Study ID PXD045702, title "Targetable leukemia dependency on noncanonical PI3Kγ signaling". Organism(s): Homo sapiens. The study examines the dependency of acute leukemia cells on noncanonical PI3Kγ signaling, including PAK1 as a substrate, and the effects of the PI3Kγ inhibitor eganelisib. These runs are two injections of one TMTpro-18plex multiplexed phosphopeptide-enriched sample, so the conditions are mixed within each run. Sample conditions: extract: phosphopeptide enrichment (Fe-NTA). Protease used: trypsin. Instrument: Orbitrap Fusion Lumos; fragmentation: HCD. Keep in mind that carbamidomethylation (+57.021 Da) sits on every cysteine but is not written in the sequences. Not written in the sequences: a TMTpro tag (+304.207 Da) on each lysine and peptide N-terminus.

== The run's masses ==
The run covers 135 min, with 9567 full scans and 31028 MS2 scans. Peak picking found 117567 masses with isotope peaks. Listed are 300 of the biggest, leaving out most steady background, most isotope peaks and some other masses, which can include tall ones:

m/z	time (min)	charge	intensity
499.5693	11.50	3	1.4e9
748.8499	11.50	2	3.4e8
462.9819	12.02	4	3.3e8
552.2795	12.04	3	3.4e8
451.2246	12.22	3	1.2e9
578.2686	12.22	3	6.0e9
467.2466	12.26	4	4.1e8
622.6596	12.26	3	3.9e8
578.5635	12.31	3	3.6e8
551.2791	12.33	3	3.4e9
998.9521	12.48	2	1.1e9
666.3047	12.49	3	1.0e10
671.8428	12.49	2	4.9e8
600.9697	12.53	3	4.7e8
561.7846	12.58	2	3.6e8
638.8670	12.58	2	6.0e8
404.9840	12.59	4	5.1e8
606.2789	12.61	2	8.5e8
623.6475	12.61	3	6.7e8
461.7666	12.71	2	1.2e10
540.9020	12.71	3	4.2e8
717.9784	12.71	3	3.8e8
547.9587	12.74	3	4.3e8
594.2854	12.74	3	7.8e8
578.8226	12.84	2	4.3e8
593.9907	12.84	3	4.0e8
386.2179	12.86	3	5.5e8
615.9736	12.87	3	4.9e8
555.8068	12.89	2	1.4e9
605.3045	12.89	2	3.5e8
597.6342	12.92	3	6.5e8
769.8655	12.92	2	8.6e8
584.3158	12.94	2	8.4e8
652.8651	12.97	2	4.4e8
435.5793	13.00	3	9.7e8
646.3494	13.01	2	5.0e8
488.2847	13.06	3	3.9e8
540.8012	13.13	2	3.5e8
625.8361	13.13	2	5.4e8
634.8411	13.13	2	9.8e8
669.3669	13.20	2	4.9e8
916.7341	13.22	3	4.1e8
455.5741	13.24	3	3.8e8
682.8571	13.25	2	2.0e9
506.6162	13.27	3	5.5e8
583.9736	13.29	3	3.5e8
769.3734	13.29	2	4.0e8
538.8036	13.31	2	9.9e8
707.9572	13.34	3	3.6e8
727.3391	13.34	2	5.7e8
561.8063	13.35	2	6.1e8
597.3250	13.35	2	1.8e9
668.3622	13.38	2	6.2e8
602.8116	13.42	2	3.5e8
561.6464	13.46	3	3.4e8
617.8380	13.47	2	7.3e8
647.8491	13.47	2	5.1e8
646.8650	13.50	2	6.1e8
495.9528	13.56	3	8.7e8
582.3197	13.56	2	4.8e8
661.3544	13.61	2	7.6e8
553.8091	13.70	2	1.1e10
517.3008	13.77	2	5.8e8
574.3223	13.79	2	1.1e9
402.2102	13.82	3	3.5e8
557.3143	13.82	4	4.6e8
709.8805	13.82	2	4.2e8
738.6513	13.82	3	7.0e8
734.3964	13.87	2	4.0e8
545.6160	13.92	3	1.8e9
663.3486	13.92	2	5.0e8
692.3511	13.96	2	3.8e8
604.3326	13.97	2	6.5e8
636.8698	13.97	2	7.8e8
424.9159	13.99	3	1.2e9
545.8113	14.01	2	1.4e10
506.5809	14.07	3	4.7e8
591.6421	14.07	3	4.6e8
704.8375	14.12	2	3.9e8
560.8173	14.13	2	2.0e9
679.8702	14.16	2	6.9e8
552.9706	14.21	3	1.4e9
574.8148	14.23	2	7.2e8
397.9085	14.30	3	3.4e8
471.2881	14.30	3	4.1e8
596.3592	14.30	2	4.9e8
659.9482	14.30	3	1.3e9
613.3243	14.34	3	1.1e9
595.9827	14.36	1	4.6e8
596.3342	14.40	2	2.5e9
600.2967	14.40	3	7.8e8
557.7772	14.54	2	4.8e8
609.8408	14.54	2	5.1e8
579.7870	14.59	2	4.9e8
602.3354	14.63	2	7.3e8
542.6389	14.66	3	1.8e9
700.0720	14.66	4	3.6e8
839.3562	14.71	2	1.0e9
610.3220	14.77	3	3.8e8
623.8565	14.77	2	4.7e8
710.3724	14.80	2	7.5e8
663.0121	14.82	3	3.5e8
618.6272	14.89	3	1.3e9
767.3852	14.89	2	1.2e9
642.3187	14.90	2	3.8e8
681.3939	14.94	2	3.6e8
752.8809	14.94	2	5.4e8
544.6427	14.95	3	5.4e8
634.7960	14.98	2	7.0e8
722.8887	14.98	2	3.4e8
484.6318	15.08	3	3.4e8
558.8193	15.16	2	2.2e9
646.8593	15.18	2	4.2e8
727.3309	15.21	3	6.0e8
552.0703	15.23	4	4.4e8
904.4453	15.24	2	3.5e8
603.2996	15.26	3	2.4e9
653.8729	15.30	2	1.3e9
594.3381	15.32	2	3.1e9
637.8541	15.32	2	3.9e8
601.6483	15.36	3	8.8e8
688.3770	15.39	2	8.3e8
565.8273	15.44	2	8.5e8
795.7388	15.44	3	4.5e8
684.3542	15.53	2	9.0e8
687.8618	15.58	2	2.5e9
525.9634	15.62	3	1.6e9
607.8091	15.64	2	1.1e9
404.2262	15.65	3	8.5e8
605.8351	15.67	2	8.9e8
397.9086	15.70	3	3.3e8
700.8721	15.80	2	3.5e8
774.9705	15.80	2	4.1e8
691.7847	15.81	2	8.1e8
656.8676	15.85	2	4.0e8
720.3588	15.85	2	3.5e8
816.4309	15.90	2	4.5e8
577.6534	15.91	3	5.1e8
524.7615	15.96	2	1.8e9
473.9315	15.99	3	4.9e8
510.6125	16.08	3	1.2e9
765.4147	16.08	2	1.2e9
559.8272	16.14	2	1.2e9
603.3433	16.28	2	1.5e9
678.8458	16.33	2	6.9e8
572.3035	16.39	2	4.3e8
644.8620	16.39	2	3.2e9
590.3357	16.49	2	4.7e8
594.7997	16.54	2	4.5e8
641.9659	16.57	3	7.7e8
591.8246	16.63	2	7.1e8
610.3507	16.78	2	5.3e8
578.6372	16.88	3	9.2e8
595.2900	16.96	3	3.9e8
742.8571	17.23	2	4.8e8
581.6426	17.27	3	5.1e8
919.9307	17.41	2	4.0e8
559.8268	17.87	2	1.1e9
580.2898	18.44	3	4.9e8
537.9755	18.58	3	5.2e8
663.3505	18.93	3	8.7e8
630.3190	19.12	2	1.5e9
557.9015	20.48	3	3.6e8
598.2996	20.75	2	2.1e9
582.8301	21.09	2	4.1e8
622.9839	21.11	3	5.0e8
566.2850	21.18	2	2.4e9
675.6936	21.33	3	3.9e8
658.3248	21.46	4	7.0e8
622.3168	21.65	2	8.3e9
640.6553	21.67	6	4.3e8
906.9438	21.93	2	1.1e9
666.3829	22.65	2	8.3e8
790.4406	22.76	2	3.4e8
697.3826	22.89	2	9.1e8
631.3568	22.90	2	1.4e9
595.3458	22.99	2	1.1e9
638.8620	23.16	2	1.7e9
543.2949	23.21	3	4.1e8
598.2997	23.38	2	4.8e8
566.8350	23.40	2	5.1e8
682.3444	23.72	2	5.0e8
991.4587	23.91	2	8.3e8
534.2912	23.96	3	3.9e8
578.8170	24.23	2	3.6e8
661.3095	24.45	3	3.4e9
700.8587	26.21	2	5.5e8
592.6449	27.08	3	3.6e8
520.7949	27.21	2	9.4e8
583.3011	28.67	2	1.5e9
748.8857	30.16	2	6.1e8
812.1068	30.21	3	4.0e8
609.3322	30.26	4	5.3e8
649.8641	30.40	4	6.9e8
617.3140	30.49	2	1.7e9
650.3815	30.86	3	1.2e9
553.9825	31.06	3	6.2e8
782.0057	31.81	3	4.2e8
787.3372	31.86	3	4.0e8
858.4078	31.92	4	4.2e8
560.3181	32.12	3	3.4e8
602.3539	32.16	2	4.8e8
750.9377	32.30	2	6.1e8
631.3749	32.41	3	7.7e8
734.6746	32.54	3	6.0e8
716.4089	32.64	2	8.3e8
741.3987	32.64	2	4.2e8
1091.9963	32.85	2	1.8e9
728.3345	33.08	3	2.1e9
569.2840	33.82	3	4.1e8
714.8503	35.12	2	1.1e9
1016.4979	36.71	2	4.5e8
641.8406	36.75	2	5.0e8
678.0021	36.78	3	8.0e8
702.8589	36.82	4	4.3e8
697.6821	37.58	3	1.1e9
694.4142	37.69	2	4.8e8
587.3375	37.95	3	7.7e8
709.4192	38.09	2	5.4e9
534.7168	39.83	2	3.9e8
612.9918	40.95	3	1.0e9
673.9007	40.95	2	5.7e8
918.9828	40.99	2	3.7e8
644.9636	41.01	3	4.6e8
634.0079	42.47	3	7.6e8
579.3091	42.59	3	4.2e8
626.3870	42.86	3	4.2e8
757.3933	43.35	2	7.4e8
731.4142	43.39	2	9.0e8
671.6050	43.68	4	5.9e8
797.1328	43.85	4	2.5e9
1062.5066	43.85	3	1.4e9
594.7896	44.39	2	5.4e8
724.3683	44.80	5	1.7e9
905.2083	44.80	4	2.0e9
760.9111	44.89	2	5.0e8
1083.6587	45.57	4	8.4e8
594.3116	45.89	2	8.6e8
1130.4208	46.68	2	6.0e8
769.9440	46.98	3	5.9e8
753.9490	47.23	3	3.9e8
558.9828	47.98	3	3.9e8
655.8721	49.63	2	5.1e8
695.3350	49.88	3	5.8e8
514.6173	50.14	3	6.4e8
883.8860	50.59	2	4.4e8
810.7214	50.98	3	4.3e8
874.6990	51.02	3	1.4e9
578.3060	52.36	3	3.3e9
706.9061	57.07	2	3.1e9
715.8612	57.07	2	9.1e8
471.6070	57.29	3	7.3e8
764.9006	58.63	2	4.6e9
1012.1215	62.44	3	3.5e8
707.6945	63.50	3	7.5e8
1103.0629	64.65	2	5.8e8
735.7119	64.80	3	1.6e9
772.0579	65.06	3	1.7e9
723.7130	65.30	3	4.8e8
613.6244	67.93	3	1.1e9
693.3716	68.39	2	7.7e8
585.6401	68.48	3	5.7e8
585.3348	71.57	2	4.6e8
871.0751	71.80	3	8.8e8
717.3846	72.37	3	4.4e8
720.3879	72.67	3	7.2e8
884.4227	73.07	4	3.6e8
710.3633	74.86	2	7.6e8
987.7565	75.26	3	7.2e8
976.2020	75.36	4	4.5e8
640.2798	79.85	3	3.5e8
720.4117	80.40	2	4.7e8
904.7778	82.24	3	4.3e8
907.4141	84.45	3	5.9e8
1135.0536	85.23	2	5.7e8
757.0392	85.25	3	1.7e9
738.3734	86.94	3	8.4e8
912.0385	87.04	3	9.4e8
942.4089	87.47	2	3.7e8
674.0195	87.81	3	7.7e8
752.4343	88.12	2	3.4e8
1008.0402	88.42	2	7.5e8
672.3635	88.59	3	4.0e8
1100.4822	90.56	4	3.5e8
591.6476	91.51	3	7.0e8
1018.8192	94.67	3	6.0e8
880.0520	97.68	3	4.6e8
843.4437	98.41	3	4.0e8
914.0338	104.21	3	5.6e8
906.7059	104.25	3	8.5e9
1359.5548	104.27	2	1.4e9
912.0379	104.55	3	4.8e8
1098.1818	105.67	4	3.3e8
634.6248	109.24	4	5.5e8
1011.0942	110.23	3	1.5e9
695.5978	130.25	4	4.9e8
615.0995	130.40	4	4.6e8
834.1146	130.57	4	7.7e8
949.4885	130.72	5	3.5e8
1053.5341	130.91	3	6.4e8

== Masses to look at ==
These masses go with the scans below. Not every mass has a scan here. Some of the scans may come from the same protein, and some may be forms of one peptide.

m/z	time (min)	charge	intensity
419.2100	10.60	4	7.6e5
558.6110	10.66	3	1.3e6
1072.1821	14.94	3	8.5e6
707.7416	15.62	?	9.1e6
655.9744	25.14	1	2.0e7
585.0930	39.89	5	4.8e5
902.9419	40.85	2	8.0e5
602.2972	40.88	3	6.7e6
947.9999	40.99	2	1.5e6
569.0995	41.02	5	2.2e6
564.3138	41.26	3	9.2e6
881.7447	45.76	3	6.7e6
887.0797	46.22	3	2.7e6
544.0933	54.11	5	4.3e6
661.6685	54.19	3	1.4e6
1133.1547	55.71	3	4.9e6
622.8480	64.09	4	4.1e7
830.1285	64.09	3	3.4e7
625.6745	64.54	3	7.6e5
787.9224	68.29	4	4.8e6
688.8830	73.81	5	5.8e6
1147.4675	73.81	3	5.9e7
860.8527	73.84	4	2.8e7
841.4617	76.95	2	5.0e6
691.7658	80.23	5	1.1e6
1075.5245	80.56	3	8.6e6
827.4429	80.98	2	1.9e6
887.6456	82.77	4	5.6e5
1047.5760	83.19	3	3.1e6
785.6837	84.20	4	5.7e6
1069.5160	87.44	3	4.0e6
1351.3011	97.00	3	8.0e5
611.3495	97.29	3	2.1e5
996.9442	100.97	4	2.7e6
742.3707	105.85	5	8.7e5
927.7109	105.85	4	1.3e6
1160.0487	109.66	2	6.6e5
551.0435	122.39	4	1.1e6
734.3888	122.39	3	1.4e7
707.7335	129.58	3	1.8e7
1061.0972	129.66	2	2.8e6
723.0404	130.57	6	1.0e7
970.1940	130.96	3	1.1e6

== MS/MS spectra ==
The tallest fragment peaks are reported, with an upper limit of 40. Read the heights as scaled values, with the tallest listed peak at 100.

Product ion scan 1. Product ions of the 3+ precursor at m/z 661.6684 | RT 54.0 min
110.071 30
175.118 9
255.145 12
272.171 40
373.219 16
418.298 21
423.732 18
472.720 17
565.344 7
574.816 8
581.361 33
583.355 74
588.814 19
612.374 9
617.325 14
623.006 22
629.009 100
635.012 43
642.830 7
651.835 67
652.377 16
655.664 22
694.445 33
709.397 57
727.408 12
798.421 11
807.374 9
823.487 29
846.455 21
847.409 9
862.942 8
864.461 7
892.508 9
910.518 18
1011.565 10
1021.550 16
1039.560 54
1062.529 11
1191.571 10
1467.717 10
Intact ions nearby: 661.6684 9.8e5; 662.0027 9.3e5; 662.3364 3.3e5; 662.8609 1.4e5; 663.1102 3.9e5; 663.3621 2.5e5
Ion assignments:
mz,ion
110.07,Imm-H
175.12,y1
255.15,y2-NH3
272.17,y2
373.22,y3
418.30,b1
423.73,y8-H3PO4^2
472.72,y8^2
565.34,y5-H2O
581.36,b2
583.36,y5
588.81,b7^2
617.33,b8^2
629.01,precursor-H3PO4^3
651.84,b9-H3PO4^2
652.38,y6-H3PO4
655.66,precursor-H2O^3
694.45,b3
709.40,y7-H3PO4
807.37,y7
823.49,b4
846.46,y8-H3PO4
847.41,b12-H2O^2
892.51,b5-H2O
910.52,b5
1011.57,a6
1021.55,b6-H2O
1039.56,b6
1062.53,y10-H3PO4
1191.57,y11-H3PO4
1467.72,y13-H3PO4
Possible peptides:
  IYLESEHGS[Phospho]PLTPR [99%]
Source protein: BCL11 transcription factor A (BCL11A, Q9H165)

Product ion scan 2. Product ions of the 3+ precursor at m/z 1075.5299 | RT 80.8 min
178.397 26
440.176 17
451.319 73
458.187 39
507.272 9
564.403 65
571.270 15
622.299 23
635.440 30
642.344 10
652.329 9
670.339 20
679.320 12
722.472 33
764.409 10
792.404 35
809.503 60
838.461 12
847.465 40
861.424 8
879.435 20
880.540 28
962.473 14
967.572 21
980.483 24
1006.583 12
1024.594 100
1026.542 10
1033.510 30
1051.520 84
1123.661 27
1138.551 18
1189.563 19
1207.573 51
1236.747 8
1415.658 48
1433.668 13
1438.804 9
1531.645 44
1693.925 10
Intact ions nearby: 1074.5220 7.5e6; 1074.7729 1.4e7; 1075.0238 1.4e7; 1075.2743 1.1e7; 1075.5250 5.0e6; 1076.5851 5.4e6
Ion assignments:
mz,ion
451.32,y1
458.19,PGTSD internal
507.27,b2
564.40,y2
571.27,PGTSDL internal
622.30,b3
635.44,y3
679.32,b4
722.47,y4
764.41,a5
792.40,b5
809.50,y5
838.46,y15-H2O^2
847.47,y15^2
861.42,b6-H2O
879.44,b6
880.54,y6
962.47,b7-H2O
967.57,y7
980.48,b7
1006.58,y8-H2O
1024.59,y8
1033.51,b8-H2O
1051.52,b8
1123.66,y9
1138.55,b9
1207.57,b10-H3PO4
1236.75,y10
1433.67,b12-H3PO4
1438.80,y12
1531.65,b12
1693.93,y15
Possible peptides:
  SDDGLSTASS[Phospho]PEPGTSDLVGSASSALK [98%]
Source protein: BCL11 transcription factor A (BCL11A, Q9H165)

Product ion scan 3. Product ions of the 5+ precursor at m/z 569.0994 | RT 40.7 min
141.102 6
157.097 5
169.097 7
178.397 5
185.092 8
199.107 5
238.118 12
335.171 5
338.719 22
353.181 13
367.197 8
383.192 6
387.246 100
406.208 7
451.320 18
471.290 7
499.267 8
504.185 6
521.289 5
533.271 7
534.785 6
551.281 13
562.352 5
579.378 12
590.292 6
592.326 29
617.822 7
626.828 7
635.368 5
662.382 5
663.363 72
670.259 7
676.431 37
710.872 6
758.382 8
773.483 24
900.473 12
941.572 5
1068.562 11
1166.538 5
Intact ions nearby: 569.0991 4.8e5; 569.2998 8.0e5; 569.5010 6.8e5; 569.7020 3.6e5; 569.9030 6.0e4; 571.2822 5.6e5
Ion assignments:
mz,ion
141.10,AP-CO internal
157.10,PS-CO internal
169.10,AP internal
185.09,PS internal
199.11,PT internal
338.72,y3^2
353.18,PAPS internal
367.20,PTPA internal
383.19,PSPT internal
387.25,y4^2
451.32,y1
471.29,y6^2
504.19,PAS[Phospho]PA internal
521.29,b2
551.28,PAPSPT internal
562.35,y2-NH3
579.38,y2
592.33,b3
635.37,a4
662.38,y10^2
663.36,b4
676.43,y3
773.48,y4
900.47,b7-H3PO4
941.57,y6
1068.56,b9-H3PO4
1166.54,b9
Possible peptides:
  ESAAPAS[Phospho]PAPSPAPSPTPAPPQK [99%]
Source protein: MAP7 domain-containing protein 1 (MAP7D1, Q3KQU3)

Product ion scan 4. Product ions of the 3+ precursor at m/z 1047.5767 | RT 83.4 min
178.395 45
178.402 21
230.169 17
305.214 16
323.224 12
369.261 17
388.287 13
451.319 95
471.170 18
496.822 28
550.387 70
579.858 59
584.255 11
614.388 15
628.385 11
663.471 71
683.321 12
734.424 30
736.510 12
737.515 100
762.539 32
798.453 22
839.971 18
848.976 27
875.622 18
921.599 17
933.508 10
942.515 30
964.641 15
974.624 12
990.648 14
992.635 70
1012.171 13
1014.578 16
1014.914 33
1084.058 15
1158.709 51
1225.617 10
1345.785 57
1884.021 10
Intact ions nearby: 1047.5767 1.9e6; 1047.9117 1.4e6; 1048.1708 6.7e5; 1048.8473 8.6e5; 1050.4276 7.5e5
Ion assignments:
mz,ion
305.21,cleaved tag
369.26,b1^2
451.32,y1
471.17,PEED internal
496.82,b4^2
550.39,y2
579.86,b6-H3PO4^2
584.26,PEEDL internal
628.39,b7-H3PO4^2
663.47,y3
683.32,PEEDLV internal
734.42,b9-H3PO4^2
737.52,b1
762.54,y4
798.45,b10-H3PO4^2
848.98,b11-H3PO4^2
875.62,y5
921.60,b3
933.51,y14-H2O^2
942.52,y14^2
964.64,a4
974.62,b4-H2O
990.65,y6
992.64,b4
1014.58,precursor-H3PO4^3
1014.91,precursor-H3PO4^3 13C
1084.06,b15-H3PO4^2
1158.71,b6-H3PO4
1345.79,y9
1884.02,y14
Possible peptides:
  KPSAPS[Phospho]PPDQTPEEDLVIVK selected as M+1 [99%]
Source protein: Zinc finger protein with KRAB and SCAN domains 8 (ZKSCAN8, Q15776)

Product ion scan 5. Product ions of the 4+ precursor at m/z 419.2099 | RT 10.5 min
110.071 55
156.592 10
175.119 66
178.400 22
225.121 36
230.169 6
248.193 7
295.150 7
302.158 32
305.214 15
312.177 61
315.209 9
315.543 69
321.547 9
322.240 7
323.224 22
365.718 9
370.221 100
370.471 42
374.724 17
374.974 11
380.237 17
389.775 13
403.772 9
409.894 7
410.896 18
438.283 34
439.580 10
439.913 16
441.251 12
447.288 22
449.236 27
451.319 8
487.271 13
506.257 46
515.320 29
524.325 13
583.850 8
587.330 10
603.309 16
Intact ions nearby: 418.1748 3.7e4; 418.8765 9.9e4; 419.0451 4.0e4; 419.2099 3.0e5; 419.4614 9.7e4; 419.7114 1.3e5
Ion assignments:
mz,ion
110.07,Imm-H
156.59,y2^2
175.12,y1
225.12,y3^2
295.15,y2-NH3
302.16,y5^2
305.21,cleaved tag
312.18,y2
403.77,b2-H3PO4^2
449.24,y3
487.27,b3-H3PO4^2
506.26,y4
603.31,y5
Possible peptides:
  S[Phospho]KS[Phospho]PGHHR [99%]
Source protein: Pre-mRNA-splicing factor 38A (PRPF38A, Q8NAV1)

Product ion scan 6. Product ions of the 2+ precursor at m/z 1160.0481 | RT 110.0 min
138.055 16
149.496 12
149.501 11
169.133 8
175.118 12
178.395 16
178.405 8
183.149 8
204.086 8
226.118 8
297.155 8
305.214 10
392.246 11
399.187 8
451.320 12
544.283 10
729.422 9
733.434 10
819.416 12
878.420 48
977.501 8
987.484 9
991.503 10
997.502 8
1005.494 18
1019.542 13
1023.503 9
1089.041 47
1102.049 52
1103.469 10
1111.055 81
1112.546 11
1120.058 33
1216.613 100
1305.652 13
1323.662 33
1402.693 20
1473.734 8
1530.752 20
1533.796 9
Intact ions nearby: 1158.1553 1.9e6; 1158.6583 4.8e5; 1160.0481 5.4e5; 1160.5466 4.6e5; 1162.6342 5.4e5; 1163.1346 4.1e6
Ion assignments:
mz,ion
175.12,y1
226.12,PQ internal
305.21,cleaved tag
392.25,b1
819.42,b6-H3PO4
878.42,y8
991.50,y9
1005.49,b7-H3PO4
1103.47,b7
1111.06,precursor-H3PO4^2
1216.61,y11
1402.69,y12
1473.73,y13
1530.75,y14
Possible peptides:
  STS[Phospho]EGAWPQLPSGLSMMR [55%]
  ST[Phospho]SEGAWPQLPSGLSMMR [30%]
  S[Phospho]TSEGAWPQLPSGLSMMR [5%]
Source protein: Gasdermin-D (GSDMD, P57764)

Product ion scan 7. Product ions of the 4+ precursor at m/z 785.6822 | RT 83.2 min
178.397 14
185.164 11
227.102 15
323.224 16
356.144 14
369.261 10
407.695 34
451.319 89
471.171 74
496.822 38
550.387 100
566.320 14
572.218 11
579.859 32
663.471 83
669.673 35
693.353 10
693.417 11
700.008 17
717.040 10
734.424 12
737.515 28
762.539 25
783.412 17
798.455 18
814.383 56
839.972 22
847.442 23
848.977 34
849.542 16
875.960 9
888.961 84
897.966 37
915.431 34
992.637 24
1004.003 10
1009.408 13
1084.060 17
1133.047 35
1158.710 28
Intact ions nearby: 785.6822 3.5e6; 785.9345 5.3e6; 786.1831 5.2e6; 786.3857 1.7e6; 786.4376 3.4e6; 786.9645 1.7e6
Ion assignments:
mz,ion
227.10,PE internal
356.14,PEE internal
369.26,b1^2
451.32,y1
471.17,PEED internal
496.82,b4^2
550.39,y2
579.86,b6-H3PO4^2
663.47,y3
734.42,b9-H3PO4^2
737.52,b1
762.54,y4
783.41,b9^2
798.46,b10-H3PO4^2
847.44,b10^2
848.98,b11-H3PO4^2
888.96,b11-H2O^2
897.97,b11^2
992.64,b4
1084.06,b15-H3PO4^2
1133.05,b15^2
1158.71,b6-H3PO4
Possible peptides:
  KPSAPS[Phospho]PPDQTPEEDLVIVK [99%]
Source protein: Zinc finger protein with KRAB and SCAN domains 8 (ZKSCAN8, Q15776)

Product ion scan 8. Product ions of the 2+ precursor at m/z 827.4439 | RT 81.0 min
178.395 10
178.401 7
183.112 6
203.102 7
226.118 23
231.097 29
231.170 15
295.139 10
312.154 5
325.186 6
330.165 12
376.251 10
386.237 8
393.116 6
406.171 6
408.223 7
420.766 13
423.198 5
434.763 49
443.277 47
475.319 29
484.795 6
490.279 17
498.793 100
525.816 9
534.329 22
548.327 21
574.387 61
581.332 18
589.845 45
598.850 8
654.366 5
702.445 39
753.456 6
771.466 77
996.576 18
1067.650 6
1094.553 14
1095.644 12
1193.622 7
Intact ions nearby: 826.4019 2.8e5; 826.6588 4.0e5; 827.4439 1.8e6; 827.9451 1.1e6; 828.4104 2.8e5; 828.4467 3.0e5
Ion assignments:
mz,ion
231.17,y2
312.15,VTE-H2O internal
325.19,PQV internal
330.17,VTE internal
376.25,b1
393.12,QS[Phospho]P internal
475.32,b2
574.39,b3
702.45,b4
771.47,b5-H3PO4
996.58,b7-H3PO4
1094.55,b7
1095.64,b8-H3PO4
1193.62,b8
Possible peptides:
  AVVQS[Phospho]PQVTEVL [99%]
Source protein: MAP7 domain-containing protein 1 (MAP7D1, Q3KQU3)

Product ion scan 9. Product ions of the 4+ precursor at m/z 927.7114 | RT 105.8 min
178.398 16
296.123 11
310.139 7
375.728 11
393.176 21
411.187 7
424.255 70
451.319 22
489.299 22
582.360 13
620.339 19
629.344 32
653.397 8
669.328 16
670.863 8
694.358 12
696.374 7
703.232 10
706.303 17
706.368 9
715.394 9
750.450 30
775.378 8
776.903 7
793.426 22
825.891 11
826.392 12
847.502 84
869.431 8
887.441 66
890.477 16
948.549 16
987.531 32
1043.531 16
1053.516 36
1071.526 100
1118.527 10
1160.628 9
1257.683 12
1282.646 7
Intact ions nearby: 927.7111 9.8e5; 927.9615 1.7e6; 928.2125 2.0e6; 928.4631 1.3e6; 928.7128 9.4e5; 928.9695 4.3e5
Ion assignments:
mz,ion
310.14,PPD internal
375.73,y4^2
411.19,PPDT internal
424.26,y5^2
451.32,y1
489.30,b2
582.36,y2
620.34,y9-H2O^2
629.34,y9^2
653.40,y3
670.86,y10-H3PO4^2
703.23,PDT[Phospho]PPD internal
715.39,b4
750.45,y4
776.90,y12-H3PO4^2
825.89,y12^2
826.39,y12^2 13C
847.50,y5
869.43,b6-H2O
887.44,b6
948.55,y6
1043.53,a8
1053.52,b8-H2O
1071.53,b8
1160.63,y8
1257.68,y9
Possible peptides:
  PSPEGDPSPPPPPMSALVPDT[Phospho]PPDTPPAMK [90%]
Source protein: MAP7 domain-containing protein 1 (MAP7D1, Q3KQU3)

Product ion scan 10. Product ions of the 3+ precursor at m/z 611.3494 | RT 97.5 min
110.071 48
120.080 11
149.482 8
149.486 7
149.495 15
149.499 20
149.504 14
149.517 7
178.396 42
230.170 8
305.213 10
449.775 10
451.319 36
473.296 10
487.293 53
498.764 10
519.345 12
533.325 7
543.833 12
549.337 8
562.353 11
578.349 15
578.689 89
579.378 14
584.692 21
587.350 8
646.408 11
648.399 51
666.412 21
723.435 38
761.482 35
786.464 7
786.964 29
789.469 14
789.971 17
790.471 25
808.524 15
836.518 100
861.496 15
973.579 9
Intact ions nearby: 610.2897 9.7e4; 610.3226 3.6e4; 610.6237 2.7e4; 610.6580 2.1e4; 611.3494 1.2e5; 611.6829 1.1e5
Ion assignments:
mz,ion
110.07,Imm-H
120.08,Imm-F
305.21,cleaved tag
449.78,y5-H3PO4^2
451.32,y1
487.29,b6^2
498.76,y5^2
519.35,b2
543.83,b7^2
562.35,y2-NH3
578.35,b8-H3PO4^2
578.69,precursor-H3PO4^3
579.38,y2
648.40,b3-H2O
666.41,b3
723.44,b4
761.48,y4-H3PO4
808.52,a5
836.52,b5
973.58,b6
Possible peptides:
  TLFGLHLS[Phospho]QK [99%]
Source protein: Bifunctional purine biosynthesis protein ATIC (ATIC, P31939)

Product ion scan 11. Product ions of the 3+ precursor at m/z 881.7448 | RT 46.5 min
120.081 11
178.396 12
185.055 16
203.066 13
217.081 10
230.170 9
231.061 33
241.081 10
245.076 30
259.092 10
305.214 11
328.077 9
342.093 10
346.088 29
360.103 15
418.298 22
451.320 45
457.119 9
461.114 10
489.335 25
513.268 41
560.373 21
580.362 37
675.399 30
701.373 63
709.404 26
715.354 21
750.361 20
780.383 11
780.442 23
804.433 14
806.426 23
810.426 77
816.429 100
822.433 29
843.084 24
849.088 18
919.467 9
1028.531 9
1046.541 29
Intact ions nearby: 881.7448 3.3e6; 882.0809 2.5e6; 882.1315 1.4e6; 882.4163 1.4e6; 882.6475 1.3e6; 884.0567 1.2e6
Ion assignments:
mz,ion
305.21,cleaved tag
513.27,y9^2
675.40,b4
701.37,y13-H3PO4^2
715.35,y6
750.36,y13^2
849.09,precursor-H3PO4^3
1046.54,b8-H3PO4
Possible peptides:
  ELAGNTSS[Phospho]PPLS[Phospho]PGRPSPMQR [40%]
  ELAGNT[Phospho]SSPPLS[Phospho]PGRPSPMQR [10%]
  ELAGNTS[Phospho]SPPLS[Phospho]PGRPSPMQR [5%]
  none of these [45%]
Source protein: BCL11 transcription factor A (BCL11A, Q9H165), if the peptide is right

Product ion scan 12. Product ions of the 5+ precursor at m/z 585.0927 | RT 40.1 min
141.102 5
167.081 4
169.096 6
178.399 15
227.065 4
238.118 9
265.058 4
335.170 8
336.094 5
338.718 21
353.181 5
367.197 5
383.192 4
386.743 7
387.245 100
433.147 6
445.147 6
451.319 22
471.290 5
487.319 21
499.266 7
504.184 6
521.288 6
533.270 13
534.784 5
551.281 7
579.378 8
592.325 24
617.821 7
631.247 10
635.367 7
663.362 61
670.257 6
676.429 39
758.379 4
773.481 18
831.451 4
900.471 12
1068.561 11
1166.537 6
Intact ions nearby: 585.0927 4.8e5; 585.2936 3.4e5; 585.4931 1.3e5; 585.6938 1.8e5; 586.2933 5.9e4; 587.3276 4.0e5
Ion assignments:
mz,ion
141.10,AP-CO internal
169.10,AP internal
265.06,S[Phospho]P internal
336.09,PAS[Phospho] internal
338.72,y3^2
353.18,PAPS internal
367.20,PTPA internal
383.19,PSPT internal
387.25,y4^2
433.15,PAS[Phospho]P internal
451.32,y1
471.29,y6^2
504.18,PAS[Phospho]PA internal
521.29,b2
551.28,PAPSPT internal
579.38,y2
592.33,b3
635.37,a4
663.36,b4
676.43,y3
773.48,y4
831.45,b6
900.47,b7-H3PO4
1068.56,b9-H3PO4
1166.54,b9
Possible peptides:
  ESAAPAS[Phospho]PAPS[Phospho]PAPSPTPAPPQK [45%]
  ESAAPAS[Phospho]PAPSPAPS[Phospho]PTPAPPQK [35%]
  ESAAPAS[Phospho]PAPSPAPSPT[Phospho]PAPPQK [15%]
Source protein: MAP7 domain-containing protein 1 (MAP7D1, Q3KQU3)

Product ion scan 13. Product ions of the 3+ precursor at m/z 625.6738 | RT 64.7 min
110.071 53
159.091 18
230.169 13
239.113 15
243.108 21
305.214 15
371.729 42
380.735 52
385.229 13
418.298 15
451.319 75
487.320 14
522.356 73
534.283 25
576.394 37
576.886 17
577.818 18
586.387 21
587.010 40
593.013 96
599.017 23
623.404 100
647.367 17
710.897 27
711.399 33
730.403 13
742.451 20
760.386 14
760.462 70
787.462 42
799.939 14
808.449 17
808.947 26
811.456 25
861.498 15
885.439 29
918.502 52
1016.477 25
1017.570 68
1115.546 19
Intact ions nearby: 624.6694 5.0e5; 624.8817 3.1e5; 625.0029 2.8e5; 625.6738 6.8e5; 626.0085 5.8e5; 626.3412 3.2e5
Ion assignments:
mz,ion
110.07,Imm-H
239.11,HT internal
305.21,cleaved tag
371.73,y4-H2O^2
380.74,y4^2
418.30,b1
451.32,y1
487.32,b2-H3PO4
522.36,y2
577.82,b8-H3PO4^2
586.39,b3-H3PO4
593.01,precursor-H3PO4^3
623.40,y3
742.45,y4-H2O
760.46,y4
787.46,b5-H3PO4
885.44,b5
918.50,b6-H3PO4
1016.48,b6
1017.57,b7-H3PO4
1115.55,b7
Possible peptides:
  LS[Phospho]VSNMVHTAK [95%]
  LSVS[Phospho]NMVHTAK [5%]
Source protein: Rab3 GTPase-activating protein catalytic subunit (RAB3GAP1, Q15042)

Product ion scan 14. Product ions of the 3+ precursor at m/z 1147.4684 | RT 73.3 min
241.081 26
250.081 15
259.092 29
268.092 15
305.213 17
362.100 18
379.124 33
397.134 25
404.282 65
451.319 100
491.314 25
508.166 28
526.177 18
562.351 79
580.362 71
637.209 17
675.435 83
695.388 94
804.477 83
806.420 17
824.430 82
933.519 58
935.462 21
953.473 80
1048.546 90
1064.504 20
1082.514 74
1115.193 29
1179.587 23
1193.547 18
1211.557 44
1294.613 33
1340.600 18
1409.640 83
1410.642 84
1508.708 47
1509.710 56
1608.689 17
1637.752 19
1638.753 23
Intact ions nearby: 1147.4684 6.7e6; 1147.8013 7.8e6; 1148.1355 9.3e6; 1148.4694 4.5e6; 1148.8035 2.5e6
Ion assignments:
mz,ion
241.08,EE-H2O internal
259.09,EE internal
305.21,cleaved tag
362.10,DMD internal
404.28,b1
451.32,y1
491.31,b2
562.35,b3
580.36,y2
675.44,b4
695.39,y3
804.48,b5
806.42,y4-H2O
824.43,y4
933.52,b6
935.46,y5-H2O
953.47,y5
1048.55,b7
1064.50,y6-H2O
1082.51,y6
1179.59,b8
1193.55,y7-H2O
1211.56,y7
1294.61,b9
1340.60,y8
1409.64,b10
1410.64,b10 13C
1508.71,b11
1509.71,b11 13C
1637.75,b12
1638.75,b12 13C
Possible peptides:
  VSALEEDMDDVES[Phospho]S[Phospho]EEEEEEDEK [99%]
Source protein: Pre-mRNA-splicing factor 38A (PRPF38A, Q8NAV1)

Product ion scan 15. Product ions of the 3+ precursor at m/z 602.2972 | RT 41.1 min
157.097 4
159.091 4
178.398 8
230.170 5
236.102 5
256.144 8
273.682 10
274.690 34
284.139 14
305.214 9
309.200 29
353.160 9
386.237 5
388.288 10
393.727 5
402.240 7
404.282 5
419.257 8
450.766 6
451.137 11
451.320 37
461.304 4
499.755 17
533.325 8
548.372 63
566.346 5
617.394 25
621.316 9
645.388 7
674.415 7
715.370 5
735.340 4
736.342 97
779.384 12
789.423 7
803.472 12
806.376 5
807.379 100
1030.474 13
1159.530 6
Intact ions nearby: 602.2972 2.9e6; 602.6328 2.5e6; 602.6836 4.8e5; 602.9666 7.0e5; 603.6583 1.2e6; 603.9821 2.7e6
Ion assignments:
mz,ion
159.09,Imm-W
256.14,PW-CO internal
274.69,y2^2
284.14,PW internal
305.21,cleaved tag
309.20,y3-H3PO4^2
402.24,y4-H3PO4^2
419.26,b1
450.77,y5-H3PO4^2
451.14,PWS[Phospho] internal
451.32,y1
499.76,y5^2
548.37,y2
617.39,y3-H3PO4
621.32,b3
715.37,y3
736.34,b4
779.38,a5
803.47,y4-H3PO4
807.38,b5
1159.53,b8-H3PO4
Possible peptides:
  NSDDAPWS[Phospho]PK [99%]
Source protein: Histone lysine demethylase PHF8 (PHF8, Q9UPP1)

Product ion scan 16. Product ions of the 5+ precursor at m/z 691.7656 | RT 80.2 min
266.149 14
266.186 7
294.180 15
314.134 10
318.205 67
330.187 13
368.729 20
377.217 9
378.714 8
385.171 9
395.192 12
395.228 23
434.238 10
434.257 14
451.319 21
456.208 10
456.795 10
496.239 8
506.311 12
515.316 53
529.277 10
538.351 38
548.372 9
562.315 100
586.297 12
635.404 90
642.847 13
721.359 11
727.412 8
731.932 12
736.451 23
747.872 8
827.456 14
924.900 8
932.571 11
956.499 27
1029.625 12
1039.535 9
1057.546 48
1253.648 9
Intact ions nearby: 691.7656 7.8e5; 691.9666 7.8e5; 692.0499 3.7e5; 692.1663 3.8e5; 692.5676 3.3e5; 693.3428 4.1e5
Ion assignments:
mz,ion
266.15,PPA internal
294.18,PPV internal
314.13,PTD internal
318.21,y3^2
368.73,y4^2
385.17,PTDA internal
395.19,PPAE internal
395.23,PPVT internal
434.24,PPAPA internal
434.26,b1
451.32,y1
456.21,PTDAA internal
496.24,PPAET internal
506.31,y7-H2O^2
515.32,y7^2
538.35,y2
562.32,b2
635.40,y3
731.93,y12^2
736.45,y4
827.46,b5
932.57,y6
956.50,b6
1029.63,y7
1039.54,b7-H2O
1057.55,b7
Possible peptides:
  EQPPAETPTDAAVLTS[Phospho]PPAPAPPVTPSK [65%]
  EQPPAETPT[Phospho]DAAVLTSPPAPAPPVTPSK [20%]
  EQPPAETPTDAAVLT[Phospho]SPPAPAPPVTPSK [5%]
Source protein: MAP7 domain-containing protein 1 (MAP7D1, Q3KQU3)

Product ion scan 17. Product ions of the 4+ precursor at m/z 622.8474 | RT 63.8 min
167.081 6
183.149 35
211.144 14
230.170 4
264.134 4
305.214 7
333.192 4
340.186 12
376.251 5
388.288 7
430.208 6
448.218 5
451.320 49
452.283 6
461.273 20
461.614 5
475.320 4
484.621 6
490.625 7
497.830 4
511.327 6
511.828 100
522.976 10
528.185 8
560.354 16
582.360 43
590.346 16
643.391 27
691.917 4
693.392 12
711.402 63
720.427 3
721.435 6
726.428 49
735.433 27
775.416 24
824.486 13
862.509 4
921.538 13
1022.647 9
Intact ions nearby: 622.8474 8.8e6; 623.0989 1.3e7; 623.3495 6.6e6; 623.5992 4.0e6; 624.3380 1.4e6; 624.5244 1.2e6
Ion assignments:
mz,ion
183.15,PI-CO internal
211.14,PI internal
305.21,cleaved tag
340.19,PIE internal
376.25,b1
451.32,y1
461.27,y5^2
475.32,b2
511.83,b4^2
560.35,b5^2
582.36,y2
590.35,b3
643.39,b7-H3PO4^2
691.92,b8-H3PO4^2
693.39,y3-H2O
711.40,y3
735.43,b9-H3PO4^2
775.42,b9-H2O^2
824.49,y4
921.54,y5
1022.65,b4
Possible peptides:
  AVDKPPS[Phospho]PSPIEMK [95%]
Source protein: BCL11 transcription factor A (BCL11A, Q9H165)

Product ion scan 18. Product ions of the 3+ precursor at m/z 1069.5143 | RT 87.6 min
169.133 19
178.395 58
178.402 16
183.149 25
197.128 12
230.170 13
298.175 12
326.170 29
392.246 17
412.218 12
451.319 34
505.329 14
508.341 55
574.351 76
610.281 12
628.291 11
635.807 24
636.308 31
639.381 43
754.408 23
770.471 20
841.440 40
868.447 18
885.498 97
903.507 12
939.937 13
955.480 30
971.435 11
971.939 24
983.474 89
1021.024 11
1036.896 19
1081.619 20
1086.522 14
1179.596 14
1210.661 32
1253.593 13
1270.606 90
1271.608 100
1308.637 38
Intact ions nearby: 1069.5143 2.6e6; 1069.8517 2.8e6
Ion assignments:
mz,ion
169.13,PV-CO internal
197.13,PV internal
298.18,PIS internal
326.17,PVE internal
392.25,b1
412.22,y5-H2O^2
451.32,y1
505.33,b2
508.34,y2
574.35,b3-H3PO4
628.29,PISNSE internal
635.81,y9^2
636.31,y9^2 13C
639.38,y3
754.41,y4
770.47,b5-H3PO4
841.44,y5
868.45,b5
885.50,b6-H3PO4
955.48,y6
983.47,b6
1081.62,b8-H3PO4
1086.52,y7
1179.60,b8
1210.66,b9-H3PO4
1270.61,y9
1271.61,y9 13C
1308.64,b9
Possible peptides:
  SLS[Phospho]PVDPVEPISNSEPSMNSDMGK selected as M+1 [95%]
Source protein: Vezatin (VEZT, Q9HBM0)

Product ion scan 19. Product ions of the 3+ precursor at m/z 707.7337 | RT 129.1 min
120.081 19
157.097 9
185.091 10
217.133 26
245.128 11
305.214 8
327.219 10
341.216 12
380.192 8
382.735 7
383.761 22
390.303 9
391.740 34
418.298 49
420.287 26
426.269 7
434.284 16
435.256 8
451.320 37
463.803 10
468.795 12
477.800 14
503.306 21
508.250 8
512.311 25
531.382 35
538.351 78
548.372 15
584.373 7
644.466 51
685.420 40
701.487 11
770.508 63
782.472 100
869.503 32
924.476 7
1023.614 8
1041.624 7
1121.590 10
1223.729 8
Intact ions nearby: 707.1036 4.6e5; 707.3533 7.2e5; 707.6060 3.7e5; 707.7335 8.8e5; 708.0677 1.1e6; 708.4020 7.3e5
Ion assignments:
mz,ion
120.08,Imm-F
157.10,PS-CO internal
185.09,PS internal
217.13,PF-CO internal
245.13,PF internal
305.21,cleaved tag
382.74,y4-H2O^2
390.30,a1
391.74,y4^2
418.30,b1
435.26,y5^2
451.32,y1
531.38,b2
538.35,y2
644.47,b3
685.42,y3
701.49,b4
770.51,b5-H3PO4
782.47,y4
869.50,y5
1041.62,b8-H3PO4
1121.59,b8-H2O
Possible peptides:
  LLLGS[Phospho]PSSLSPFSK [99%]
Source protein: BCL11 transcription factor A (BCL11A, Q9H165)

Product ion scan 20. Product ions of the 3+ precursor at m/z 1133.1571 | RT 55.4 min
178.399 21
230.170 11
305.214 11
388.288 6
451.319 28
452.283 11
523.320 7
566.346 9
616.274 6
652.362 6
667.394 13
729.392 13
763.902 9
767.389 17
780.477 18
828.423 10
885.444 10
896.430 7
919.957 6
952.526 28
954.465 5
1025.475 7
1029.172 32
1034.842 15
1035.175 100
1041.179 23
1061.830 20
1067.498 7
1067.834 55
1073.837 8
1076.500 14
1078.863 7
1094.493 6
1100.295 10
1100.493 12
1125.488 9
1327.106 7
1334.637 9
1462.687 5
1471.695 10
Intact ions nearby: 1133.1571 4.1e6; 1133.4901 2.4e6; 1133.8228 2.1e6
Ion assignments:
mz,ion
305.21,cleaved tag
451.32,y1
452.28,b1
523.32,b2
566.35,y2
652.36,b3
667.39,y3
729.39,b7^2
763.90,b8-H3PO4^2
767.39,b4
780.48,y4
828.42,b9-H3PO4^2
885.44,b10-H3PO4^2
896.43,b5
952.53,y6
1025.48,b6
1100.49,precursor-H3PO4^3
Possible peptides:
  FAEDEEKS[Phospho]ENS[Phospho]S[Phospho]EDGDITDK [99%]
Source protein: Nucleolar MIF4G domain-containing protein 1 (NOM1, Q5C9Z4)

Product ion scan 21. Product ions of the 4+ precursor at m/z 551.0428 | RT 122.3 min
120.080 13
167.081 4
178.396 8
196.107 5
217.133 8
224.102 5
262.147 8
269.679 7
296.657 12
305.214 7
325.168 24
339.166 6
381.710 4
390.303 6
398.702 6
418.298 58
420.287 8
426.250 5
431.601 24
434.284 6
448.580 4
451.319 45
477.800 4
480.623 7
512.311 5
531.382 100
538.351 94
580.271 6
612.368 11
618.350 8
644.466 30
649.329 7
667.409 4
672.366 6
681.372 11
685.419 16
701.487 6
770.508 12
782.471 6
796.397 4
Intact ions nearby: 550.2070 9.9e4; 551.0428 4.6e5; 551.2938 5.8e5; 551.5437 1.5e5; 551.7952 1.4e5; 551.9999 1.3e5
Compared with scan 19, this peptide measures about 79.96 Da heavier. Recurring here: that scan's b1, b2, b3, b4, y1, y2, y3 and y4.
Ion assignments:
mz,ion
120.08,Imm-F
269.68,y2^2
305.21,cleaved tag
390.30,a1
418.30,b1
426.25,y5-H3PO4^2
451.32,y1
531.38,b2
538.35,y2
618.35,y9-H3PO4^2
644.47,b3
667.41,y3-H2O
685.42,y3
701.49,b4
770.51,b5-H3PO4
782.47,y4
Possible peptides:
  LLLGS[Phospho]PSSLS[Phospho]PFSK [95%]
Source protein: BCL11 transcription factor A (BCL11A, Q9H165)

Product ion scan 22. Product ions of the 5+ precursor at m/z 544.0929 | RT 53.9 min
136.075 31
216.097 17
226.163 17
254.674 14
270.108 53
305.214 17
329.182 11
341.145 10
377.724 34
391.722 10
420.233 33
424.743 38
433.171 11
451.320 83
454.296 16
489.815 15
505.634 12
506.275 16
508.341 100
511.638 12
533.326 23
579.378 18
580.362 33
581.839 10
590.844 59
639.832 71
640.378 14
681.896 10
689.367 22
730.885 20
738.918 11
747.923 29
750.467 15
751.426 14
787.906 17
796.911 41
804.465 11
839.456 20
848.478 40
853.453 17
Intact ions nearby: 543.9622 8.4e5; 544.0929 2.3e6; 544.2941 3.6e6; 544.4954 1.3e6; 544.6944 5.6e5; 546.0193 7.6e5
Ion assignments:
mz,ion
136.08,Imm-Y
216.10,TN internal
226.16,y1^2
254.67,y2^2
270.11,PGD internal
305.21,cleaved tag
329.18,TNI internal
341.15,PGDA internal
424.74,y6^2
433.17,YPGD internal
451.32,y1
454.30,b3-H3PO4^2
489.82,b4-H3PO4^2
506.28,y7^2
508.34,y2
533.33,b5-H3PO4^2
579.38,y3
590.84,b6-H3PO4^2
639.83,b6^2
640.38,b7-H3PO4^2
689.37,b7^2
730.89,b8-H2O^2
747.92,b9-H3PO4^2
751.43,y5
787.91,b9-H2O^2
796.91,b9^2
804.47,b10-H3PO4^2
848.48,y6
853.45,b10^2
Possible peptides:
  KTS[Phospho]ASDVTNIYPGDAGK [75%]
  KT[Phospho]SASDVTNIYPGDAGK [20%]
Source protein: Rab3 GTPase-activating protein catalytic subunit (RAB3GAP1, Q15042)

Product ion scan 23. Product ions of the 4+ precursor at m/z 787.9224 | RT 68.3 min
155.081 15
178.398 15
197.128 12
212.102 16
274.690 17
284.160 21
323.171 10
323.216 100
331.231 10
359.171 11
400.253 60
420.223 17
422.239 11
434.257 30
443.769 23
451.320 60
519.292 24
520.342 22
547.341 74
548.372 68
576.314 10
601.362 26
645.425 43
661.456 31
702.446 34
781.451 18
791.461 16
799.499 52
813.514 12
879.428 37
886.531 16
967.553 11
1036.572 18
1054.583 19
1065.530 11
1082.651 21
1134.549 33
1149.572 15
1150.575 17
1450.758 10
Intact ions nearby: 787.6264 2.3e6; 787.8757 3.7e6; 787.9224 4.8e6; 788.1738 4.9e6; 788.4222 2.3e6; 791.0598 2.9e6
Ion assignments:
mz,ion
155.08,GP internal
197.13,VP internal
212.10,PN internal
274.69,y2^2
284.16,PVS internal
323.17,PPQ internal
323.22,y3^2
400.25,y5^2
420.22,PPPQ internal
422.24,PPQV internal
443.77,y6^2
451.32,y1
519.29,PPPQV internal
548.37,y2
601.36,b3-H3PO4
645.43,y3
702.45,y4
799.50,y5
879.43,b5-H2O
886.53,y6
967.55,b7-H3PO4
1054.58,b8-H3PO4
1065.53,b7
1082.65,y8
1134.55,b8-H2O
1450.76,b12-H3PO4
Possible peptides:
  NLS[Phospho]PTPASPNQGPPPQVPVSPGPPK [90%]
Source protein: Endoplasmic reticulum junction formation protein lunapark (LNPK, Q9C0E8)

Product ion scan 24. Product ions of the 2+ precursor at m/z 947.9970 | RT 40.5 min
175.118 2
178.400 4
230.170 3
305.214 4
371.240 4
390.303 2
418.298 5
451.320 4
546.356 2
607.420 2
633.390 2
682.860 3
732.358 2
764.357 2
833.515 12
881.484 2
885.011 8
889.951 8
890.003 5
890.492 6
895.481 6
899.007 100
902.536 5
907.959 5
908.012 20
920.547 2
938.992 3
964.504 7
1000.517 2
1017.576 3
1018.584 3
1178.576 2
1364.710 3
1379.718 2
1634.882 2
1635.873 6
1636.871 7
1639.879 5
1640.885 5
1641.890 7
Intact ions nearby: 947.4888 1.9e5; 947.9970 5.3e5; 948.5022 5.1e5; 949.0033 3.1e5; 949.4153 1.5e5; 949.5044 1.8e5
Ion assignments:
mz,ion
305.21,cleaved tag
390.30,a1
418.30,b1
451.32,y1
546.36,b2
607.42,y2
633.39,b3
833.52,y4
895.48,b5
899.01,precursor-H3PO4^2
902.54,y5-H3PO4
938.99,precursor-H2O^2
964.50,b6-H3PO4
1000.52,y5
1379.72,y9-H3PO4
Possible peptides:
  LQSFDS[Phospho]PERK [99%]
Source protein: RNA-binding protein 6 (RBM6, P78332)

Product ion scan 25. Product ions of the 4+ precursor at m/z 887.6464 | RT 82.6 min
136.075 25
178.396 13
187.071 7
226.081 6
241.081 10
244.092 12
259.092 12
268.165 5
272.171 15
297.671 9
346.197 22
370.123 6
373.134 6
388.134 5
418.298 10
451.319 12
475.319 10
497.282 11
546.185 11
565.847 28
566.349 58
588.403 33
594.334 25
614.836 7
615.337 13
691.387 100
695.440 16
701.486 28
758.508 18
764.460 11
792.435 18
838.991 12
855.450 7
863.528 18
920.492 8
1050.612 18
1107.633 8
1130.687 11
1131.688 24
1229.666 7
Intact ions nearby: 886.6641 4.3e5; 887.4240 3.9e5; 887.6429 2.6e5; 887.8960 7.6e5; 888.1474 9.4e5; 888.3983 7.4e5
Ion assignments:
mz,ion
136.08,Imm-Y
187.07,GE internal
241.08,EE-H2O internal
259.09,EE internal
272.17,y2
297.67,y5^2
346.20,y6^2
370.12,EEE-H2O internal
388.13,EEE internal
418.30,b1
475.32,b2
497.28,y4
588.40,b3
594.33,y5
691.39,y6
701.49,b4
758.51,b5
792.44,y7
920.49,y8
1050.61,b7
1107.63,b8
Possible peptides:
  IGLLGEYGGDS[Phospho]DYEEEEEEEQTPPPQPR [70%]
  IGLLGEYGGDSDY[Phospho]EEEEEEEQTPPPQPR [20%]
Source protein: RNA-binding protein 6 (RBM6, P78332)

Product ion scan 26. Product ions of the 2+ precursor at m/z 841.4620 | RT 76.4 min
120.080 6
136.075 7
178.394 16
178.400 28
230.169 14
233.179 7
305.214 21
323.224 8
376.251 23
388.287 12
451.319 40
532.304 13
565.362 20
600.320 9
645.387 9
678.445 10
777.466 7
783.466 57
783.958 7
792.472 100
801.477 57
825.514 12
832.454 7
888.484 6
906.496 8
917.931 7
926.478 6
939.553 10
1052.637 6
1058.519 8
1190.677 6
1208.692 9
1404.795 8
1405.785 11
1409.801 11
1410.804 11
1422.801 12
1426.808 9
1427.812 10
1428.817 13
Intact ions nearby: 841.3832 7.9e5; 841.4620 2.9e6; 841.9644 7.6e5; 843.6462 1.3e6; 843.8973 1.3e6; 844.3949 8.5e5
Ion assignments:
mz,ion
120.08,Imm-F
305.21,cleaved tag
376.25,b1
451.32,y1
532.30,b3-H3PO4
565.36,y2
645.39,b4-H3PO4
678.45,y3
792.47,precursor-H3PO4^2
825.51,y4
832.45,precursor-H2O^2
906.50,b6-H3PO4
939.55,y5
1052.64,y6
1208.69,y8-H3PO4
Possible peptides:
  ASS[Phospho]LNFLNK [75%]
  AS[Phospho]SLNFLNK [20%]
Source protein: Kinesin light chain 2 (KLC2, Q9H0B6)

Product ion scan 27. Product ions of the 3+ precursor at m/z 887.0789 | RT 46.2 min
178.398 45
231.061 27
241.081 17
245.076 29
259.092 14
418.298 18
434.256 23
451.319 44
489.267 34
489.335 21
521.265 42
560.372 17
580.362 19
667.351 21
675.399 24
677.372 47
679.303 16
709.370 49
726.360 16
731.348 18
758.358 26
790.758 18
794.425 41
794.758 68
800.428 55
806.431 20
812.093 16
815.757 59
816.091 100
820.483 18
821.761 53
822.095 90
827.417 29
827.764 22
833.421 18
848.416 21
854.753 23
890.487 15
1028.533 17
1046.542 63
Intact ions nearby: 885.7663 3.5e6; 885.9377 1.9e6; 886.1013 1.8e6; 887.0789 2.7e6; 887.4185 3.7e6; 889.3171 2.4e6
Ion assignments:
mz,ion
434.26,b1
489.27,y9-CH4SO^2
521.27,y9^2
667.35,y6-CH4SO
675.40,b4
709.37,y13-H3PO4^2
726.36,y13-CH4SO^2
731.35,y6
758.36,y13^2
890.49,b6
1046.54,b8-H3PO4
Possible peptides:
  ELAGNTSS[Phospho]PPLS[Phospho]PGRPSPM[Oxidation]QR [80%]
  ELAGNTS[Phospho]SPPLS[Phospho]PGRPSPM[Oxidation]QR [5%]
Source protein: BCL11 transcription factor A (BCL11A, Q9H165)

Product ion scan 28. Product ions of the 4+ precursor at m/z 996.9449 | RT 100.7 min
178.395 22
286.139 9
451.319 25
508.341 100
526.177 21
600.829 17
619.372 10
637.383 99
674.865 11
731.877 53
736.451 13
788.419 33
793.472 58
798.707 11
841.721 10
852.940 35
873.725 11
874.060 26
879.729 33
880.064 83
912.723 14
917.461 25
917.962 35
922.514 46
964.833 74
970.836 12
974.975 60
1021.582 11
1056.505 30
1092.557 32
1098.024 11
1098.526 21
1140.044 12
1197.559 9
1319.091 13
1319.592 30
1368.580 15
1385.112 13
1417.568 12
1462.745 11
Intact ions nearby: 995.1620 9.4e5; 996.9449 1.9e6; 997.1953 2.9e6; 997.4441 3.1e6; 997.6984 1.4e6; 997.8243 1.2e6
Ion assignments:
mz,ion
286.14,GEV internal
451.32,y1
508.34,y2
600.83,b8^2
619.37,y3-H2O
637.38,y3
731.88,b10^2
736.45,y4
788.42,b11^2
793.47,y5
852.94,b12^2
917.46,b13^2
917.96,b13^2 13C
922.51,y6
974.98,b14^2
1021.58,y7
1056.51,b15^2
1098.02,b16-H3PO4^2
1098.53,b16-H3PO4^2 13C
1462.75,b10
Possible peptides:
  VREPGEVEFDIEEDYT[Phospho]T[Phospho]DEDMVEGVEGK [95%]
Source protein: Histone lysine demethylase PHF8 (PHF8, Q9UPP1)

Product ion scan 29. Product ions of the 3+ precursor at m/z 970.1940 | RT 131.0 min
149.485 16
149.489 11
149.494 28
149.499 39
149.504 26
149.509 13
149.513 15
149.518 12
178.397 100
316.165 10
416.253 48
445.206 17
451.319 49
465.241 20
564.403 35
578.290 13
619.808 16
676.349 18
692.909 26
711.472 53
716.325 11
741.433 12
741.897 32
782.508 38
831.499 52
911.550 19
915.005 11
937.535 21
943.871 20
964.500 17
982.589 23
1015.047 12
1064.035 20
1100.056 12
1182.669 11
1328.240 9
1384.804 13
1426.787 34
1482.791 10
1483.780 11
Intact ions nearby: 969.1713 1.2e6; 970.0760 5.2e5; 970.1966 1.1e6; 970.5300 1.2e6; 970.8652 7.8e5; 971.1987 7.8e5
Ion assignments:
mz,ion
316.17,PFA internal
416.25,b5-H3PO4^2
445.21,PFAE internal
451.32,y1
465.24,b5^2
564.40,y2
578.29,b7^2
619.81,b8-H2O^2
676.35,b9-H2O^2
692.91,b10-H3PO4^2
711.47,y3
741.43,b11-H3PO4^2
741.90,b10^2
782.51,y4
831.50,b5-H3PO4
911.55,y5
915.01,b14-H3PO4^2
937.54,precursor-H3PO4^3
982.59,y6
1015.05,b16-H3PO4^2
1064.04,b16^2
1182.67,y8
1384.80,b10-H3PO4
1426.79,y10
1482.79,b10
Possible peptides:
  SLSRT[Phospho]PETLLPFAEAEAFLK [80%]
  SLS[Phospho]RTPETLLPFAEAEAFLK [10%]
  S[Phospho]LSRTPETLLPFAEAEAFLK [10%]
Source protein: MAP7 domain-containing protein 1 (MAP7D1, Q3KQU3)

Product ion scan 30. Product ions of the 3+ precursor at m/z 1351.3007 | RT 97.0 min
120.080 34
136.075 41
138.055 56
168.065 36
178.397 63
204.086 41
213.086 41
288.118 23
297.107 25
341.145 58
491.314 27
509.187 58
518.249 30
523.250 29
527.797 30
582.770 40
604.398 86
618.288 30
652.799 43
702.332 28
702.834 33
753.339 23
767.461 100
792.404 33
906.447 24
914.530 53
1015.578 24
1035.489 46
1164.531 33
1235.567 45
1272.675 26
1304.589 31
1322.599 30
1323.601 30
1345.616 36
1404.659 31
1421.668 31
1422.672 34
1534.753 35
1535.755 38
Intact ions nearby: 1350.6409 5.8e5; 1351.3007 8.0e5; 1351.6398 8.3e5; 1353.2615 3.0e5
Ion assignments:
mz,ion
288.12,EAS internal
341.15,PGAD internal
792.40,b4
906.45,b5
1035.49,b6
1164.53,b7
1235.57,b8
1304.59,b9-H2O
1322.60,b9
1323.60,b9 13C
1421.67,b10
1422.67,b10 13C
1534.75,b11
1535.76,b11 13C
Possible peptides:
  QETENEEASVIETN[Deamidated]STVPGADSIPDPELSGESLTAE selected as M+1 [50%]
  QETENEEASVIETNSTVPGADSIPDPELSGESLTAE selected as M+2 [5%]
  none of these [45%]
Source protein: Endoplasmic reticulum junction formation protein lunapark (LNPK, Q9C0E8), if the peptide is right

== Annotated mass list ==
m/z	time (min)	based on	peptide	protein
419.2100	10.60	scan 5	S[Phospho]KS[Phospho]PGHHR	PRPF38A
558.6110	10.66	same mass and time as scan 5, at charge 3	S[Phospho]KS[Phospho]PGHHR	PRPF38A
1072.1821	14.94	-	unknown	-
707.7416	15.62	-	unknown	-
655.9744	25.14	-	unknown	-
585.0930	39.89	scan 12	ESAAPAS[Phospho]PAPS[Phospho]PAPSPTPAPPQK (site uncertain)	MAP7D1
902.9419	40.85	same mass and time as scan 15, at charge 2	NSDDAPWS[Phospho]PK	PHF8
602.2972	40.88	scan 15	NSDDAPWS[Phospho]PK	PHF8
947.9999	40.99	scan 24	LQSFDS[Phospho]PERK	RBM6
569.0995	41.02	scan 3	ESAAPAS[Phospho]PAPSPAPSPTPAPPQK	MAP7D1
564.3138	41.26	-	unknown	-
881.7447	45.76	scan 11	ELAGNTSS[Phospho]PPLS[Phospho]PGRPSPMQR (only a guess)	BCL11A, if the peptide is right
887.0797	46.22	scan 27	ELAGNTSS[Phospho]PPLS[Phospho]PGRPSPM[Oxidation]QR (site uncertain)	BCL11A
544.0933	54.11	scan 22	KTS[Phospho]ASDVTNIYPGDAGK (site uncertain)	RAB3GAP1
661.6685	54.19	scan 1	IYLESEHGS[Phospho]PLTPR	BCL11A
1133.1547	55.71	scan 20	FAEDEEKS[Phospho]ENS[Phospho]S[Phospho]EDGDITDK	NOM1
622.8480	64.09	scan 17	AVDKPPS[Phospho]PSPIEMK	BCL11A
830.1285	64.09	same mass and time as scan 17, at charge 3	AVDKPPS[Phospho]PSPIEMK	BCL11A
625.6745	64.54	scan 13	LS[Phospho]VSNMVHTAK (site uncertain)	RAB3GAP1
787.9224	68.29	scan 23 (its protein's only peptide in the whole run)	NLS[Phospho]PTPASPNQGPPPQVPVSPGPPK	LNPK (rests on one peptide)
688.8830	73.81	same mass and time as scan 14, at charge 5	VSALEEDMDDVES[Phospho]S[Phospho]EEEEEEDEK	PRPF38A
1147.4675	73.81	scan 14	VSALEEDMDDVES[Phospho]S[Phospho]EEEEEEDEK	PRPF38A
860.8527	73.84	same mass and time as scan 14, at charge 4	VSALEEDMDDVES[Phospho]S[Phospho]EEEEEEDEK	PRPF38A
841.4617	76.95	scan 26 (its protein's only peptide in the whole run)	ASS[Phospho]LNFLNK (site uncertain)	KLC2 (rests on one peptide)
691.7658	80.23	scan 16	EQPPAETPTDAAVLTS[Phospho]PPAPAPPVTPSK (site uncertain)	MAP7D1
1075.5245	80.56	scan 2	SDDGLSTASS[Phospho]PEPGTSDLVGSASSALK	BCL11A
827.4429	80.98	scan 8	AVVQS[Phospho]PQVTEVL	MAP7D1
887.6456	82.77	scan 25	IGLLGEYGGDS[Phospho]DYEEEEEEEQTPPPQPR (site uncertain)	RBM6
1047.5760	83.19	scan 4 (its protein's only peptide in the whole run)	KPSAPS[Phospho]PPDQTPEEDLVIVK selected as M+1	ZKSCAN8 (rests on one peptide)
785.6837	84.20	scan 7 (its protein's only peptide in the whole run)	KPSAPS[Phospho]PPDQTPEEDLVIVK	ZKSCAN8 (rests on one peptide)
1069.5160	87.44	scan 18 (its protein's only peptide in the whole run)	SLS[Phospho]PVDPVEPISNSEPSMNSDMGK selected as M+1	VEZT (rests on one peptide)
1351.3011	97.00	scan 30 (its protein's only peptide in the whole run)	QETENEEASVIETN[Deamidated]STVPGADSIPDPELSGESLTAE selected as M+1 (uncertain)	LNPK, if the peptide is right (rests on one peptide)
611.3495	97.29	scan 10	TLFGLHLS[Phospho]QK	ATIC
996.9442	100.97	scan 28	VREPGEVEFDIEEDYT[Phospho]T[Phospho]DEDMVEGVEGK	PHF8
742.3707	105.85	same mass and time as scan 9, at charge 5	PSPEGDPSPPPPPMSALVPDT[Phospho]PPDTPPAMK	MAP7D1
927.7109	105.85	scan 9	PSPEGDPSPPPPPMSALVPDT[Phospho]PPDTPPAMK	MAP7D1
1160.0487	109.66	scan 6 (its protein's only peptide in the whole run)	STS[Phospho]EGAWPQLPSGLSMMR (site uncertain)	GSDMD (rests on one peptide)
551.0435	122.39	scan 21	LLLGS[Phospho]PSSLS[Phospho]PFSK	BCL11A
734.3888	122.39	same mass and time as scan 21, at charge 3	LLLGS[Phospho]PSSLS[Phospho]PFSK	BCL11A
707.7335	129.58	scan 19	LLLGS[Phospho]PSSLSPFSK	BCL11A
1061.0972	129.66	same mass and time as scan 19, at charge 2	LLLGS[Phospho]PSSLSPFSK	BCL11A
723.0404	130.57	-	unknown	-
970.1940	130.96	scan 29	SLSRT[Phospho]PETLLPFAEAEAFLK (site uncertain)	MAP7D1

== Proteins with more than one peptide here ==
- Scans 1, 2, 17, 19, 21 and 27: 5 peptides of BCL11 transcription factor A (BCL11A, Q9H165). These scans cover residues 80-93, 197-210, 321-341, 438-464 and 621-634 of its 835 residues. Scan 11 may belong here too.
- Scans 3, 8, 9, 12, 16 and 29: 5 peptides of MAP7 domain-containing protein 1 (MAP7D1, Q3KQU3). These scans cover residues 27-56, 538-588, 809-828 and 830-841 of its 841 residues.
- Scans 5 and 14: 2 peptides of Pre-mRNA-splicing factor 38A (PRPF38A, Q8NAV1). These scans cover residues 181-203 and 279-286 of its 312 residues.
- Scans 13 and 22: 2 peptides of Rab3 GTPase-activating protein catalytic subunit (RAB3GAP1, Q15042). These scans cover residues 378-388 and 535-551 of its 981 residues.
- Scans 15 and 28: 2 peptides of Histone lysine demethylase PHF8 (PHF8, Q9UPP1). These scans cover residues 690-717 and 873-882 of its 1060 residues.
- Scans 24 and 25: 2 peptides of RNA-binding protein 6 (RBM6, P78332). These scans cover residues 902-929 and 1020-1029 of its 1123 residues.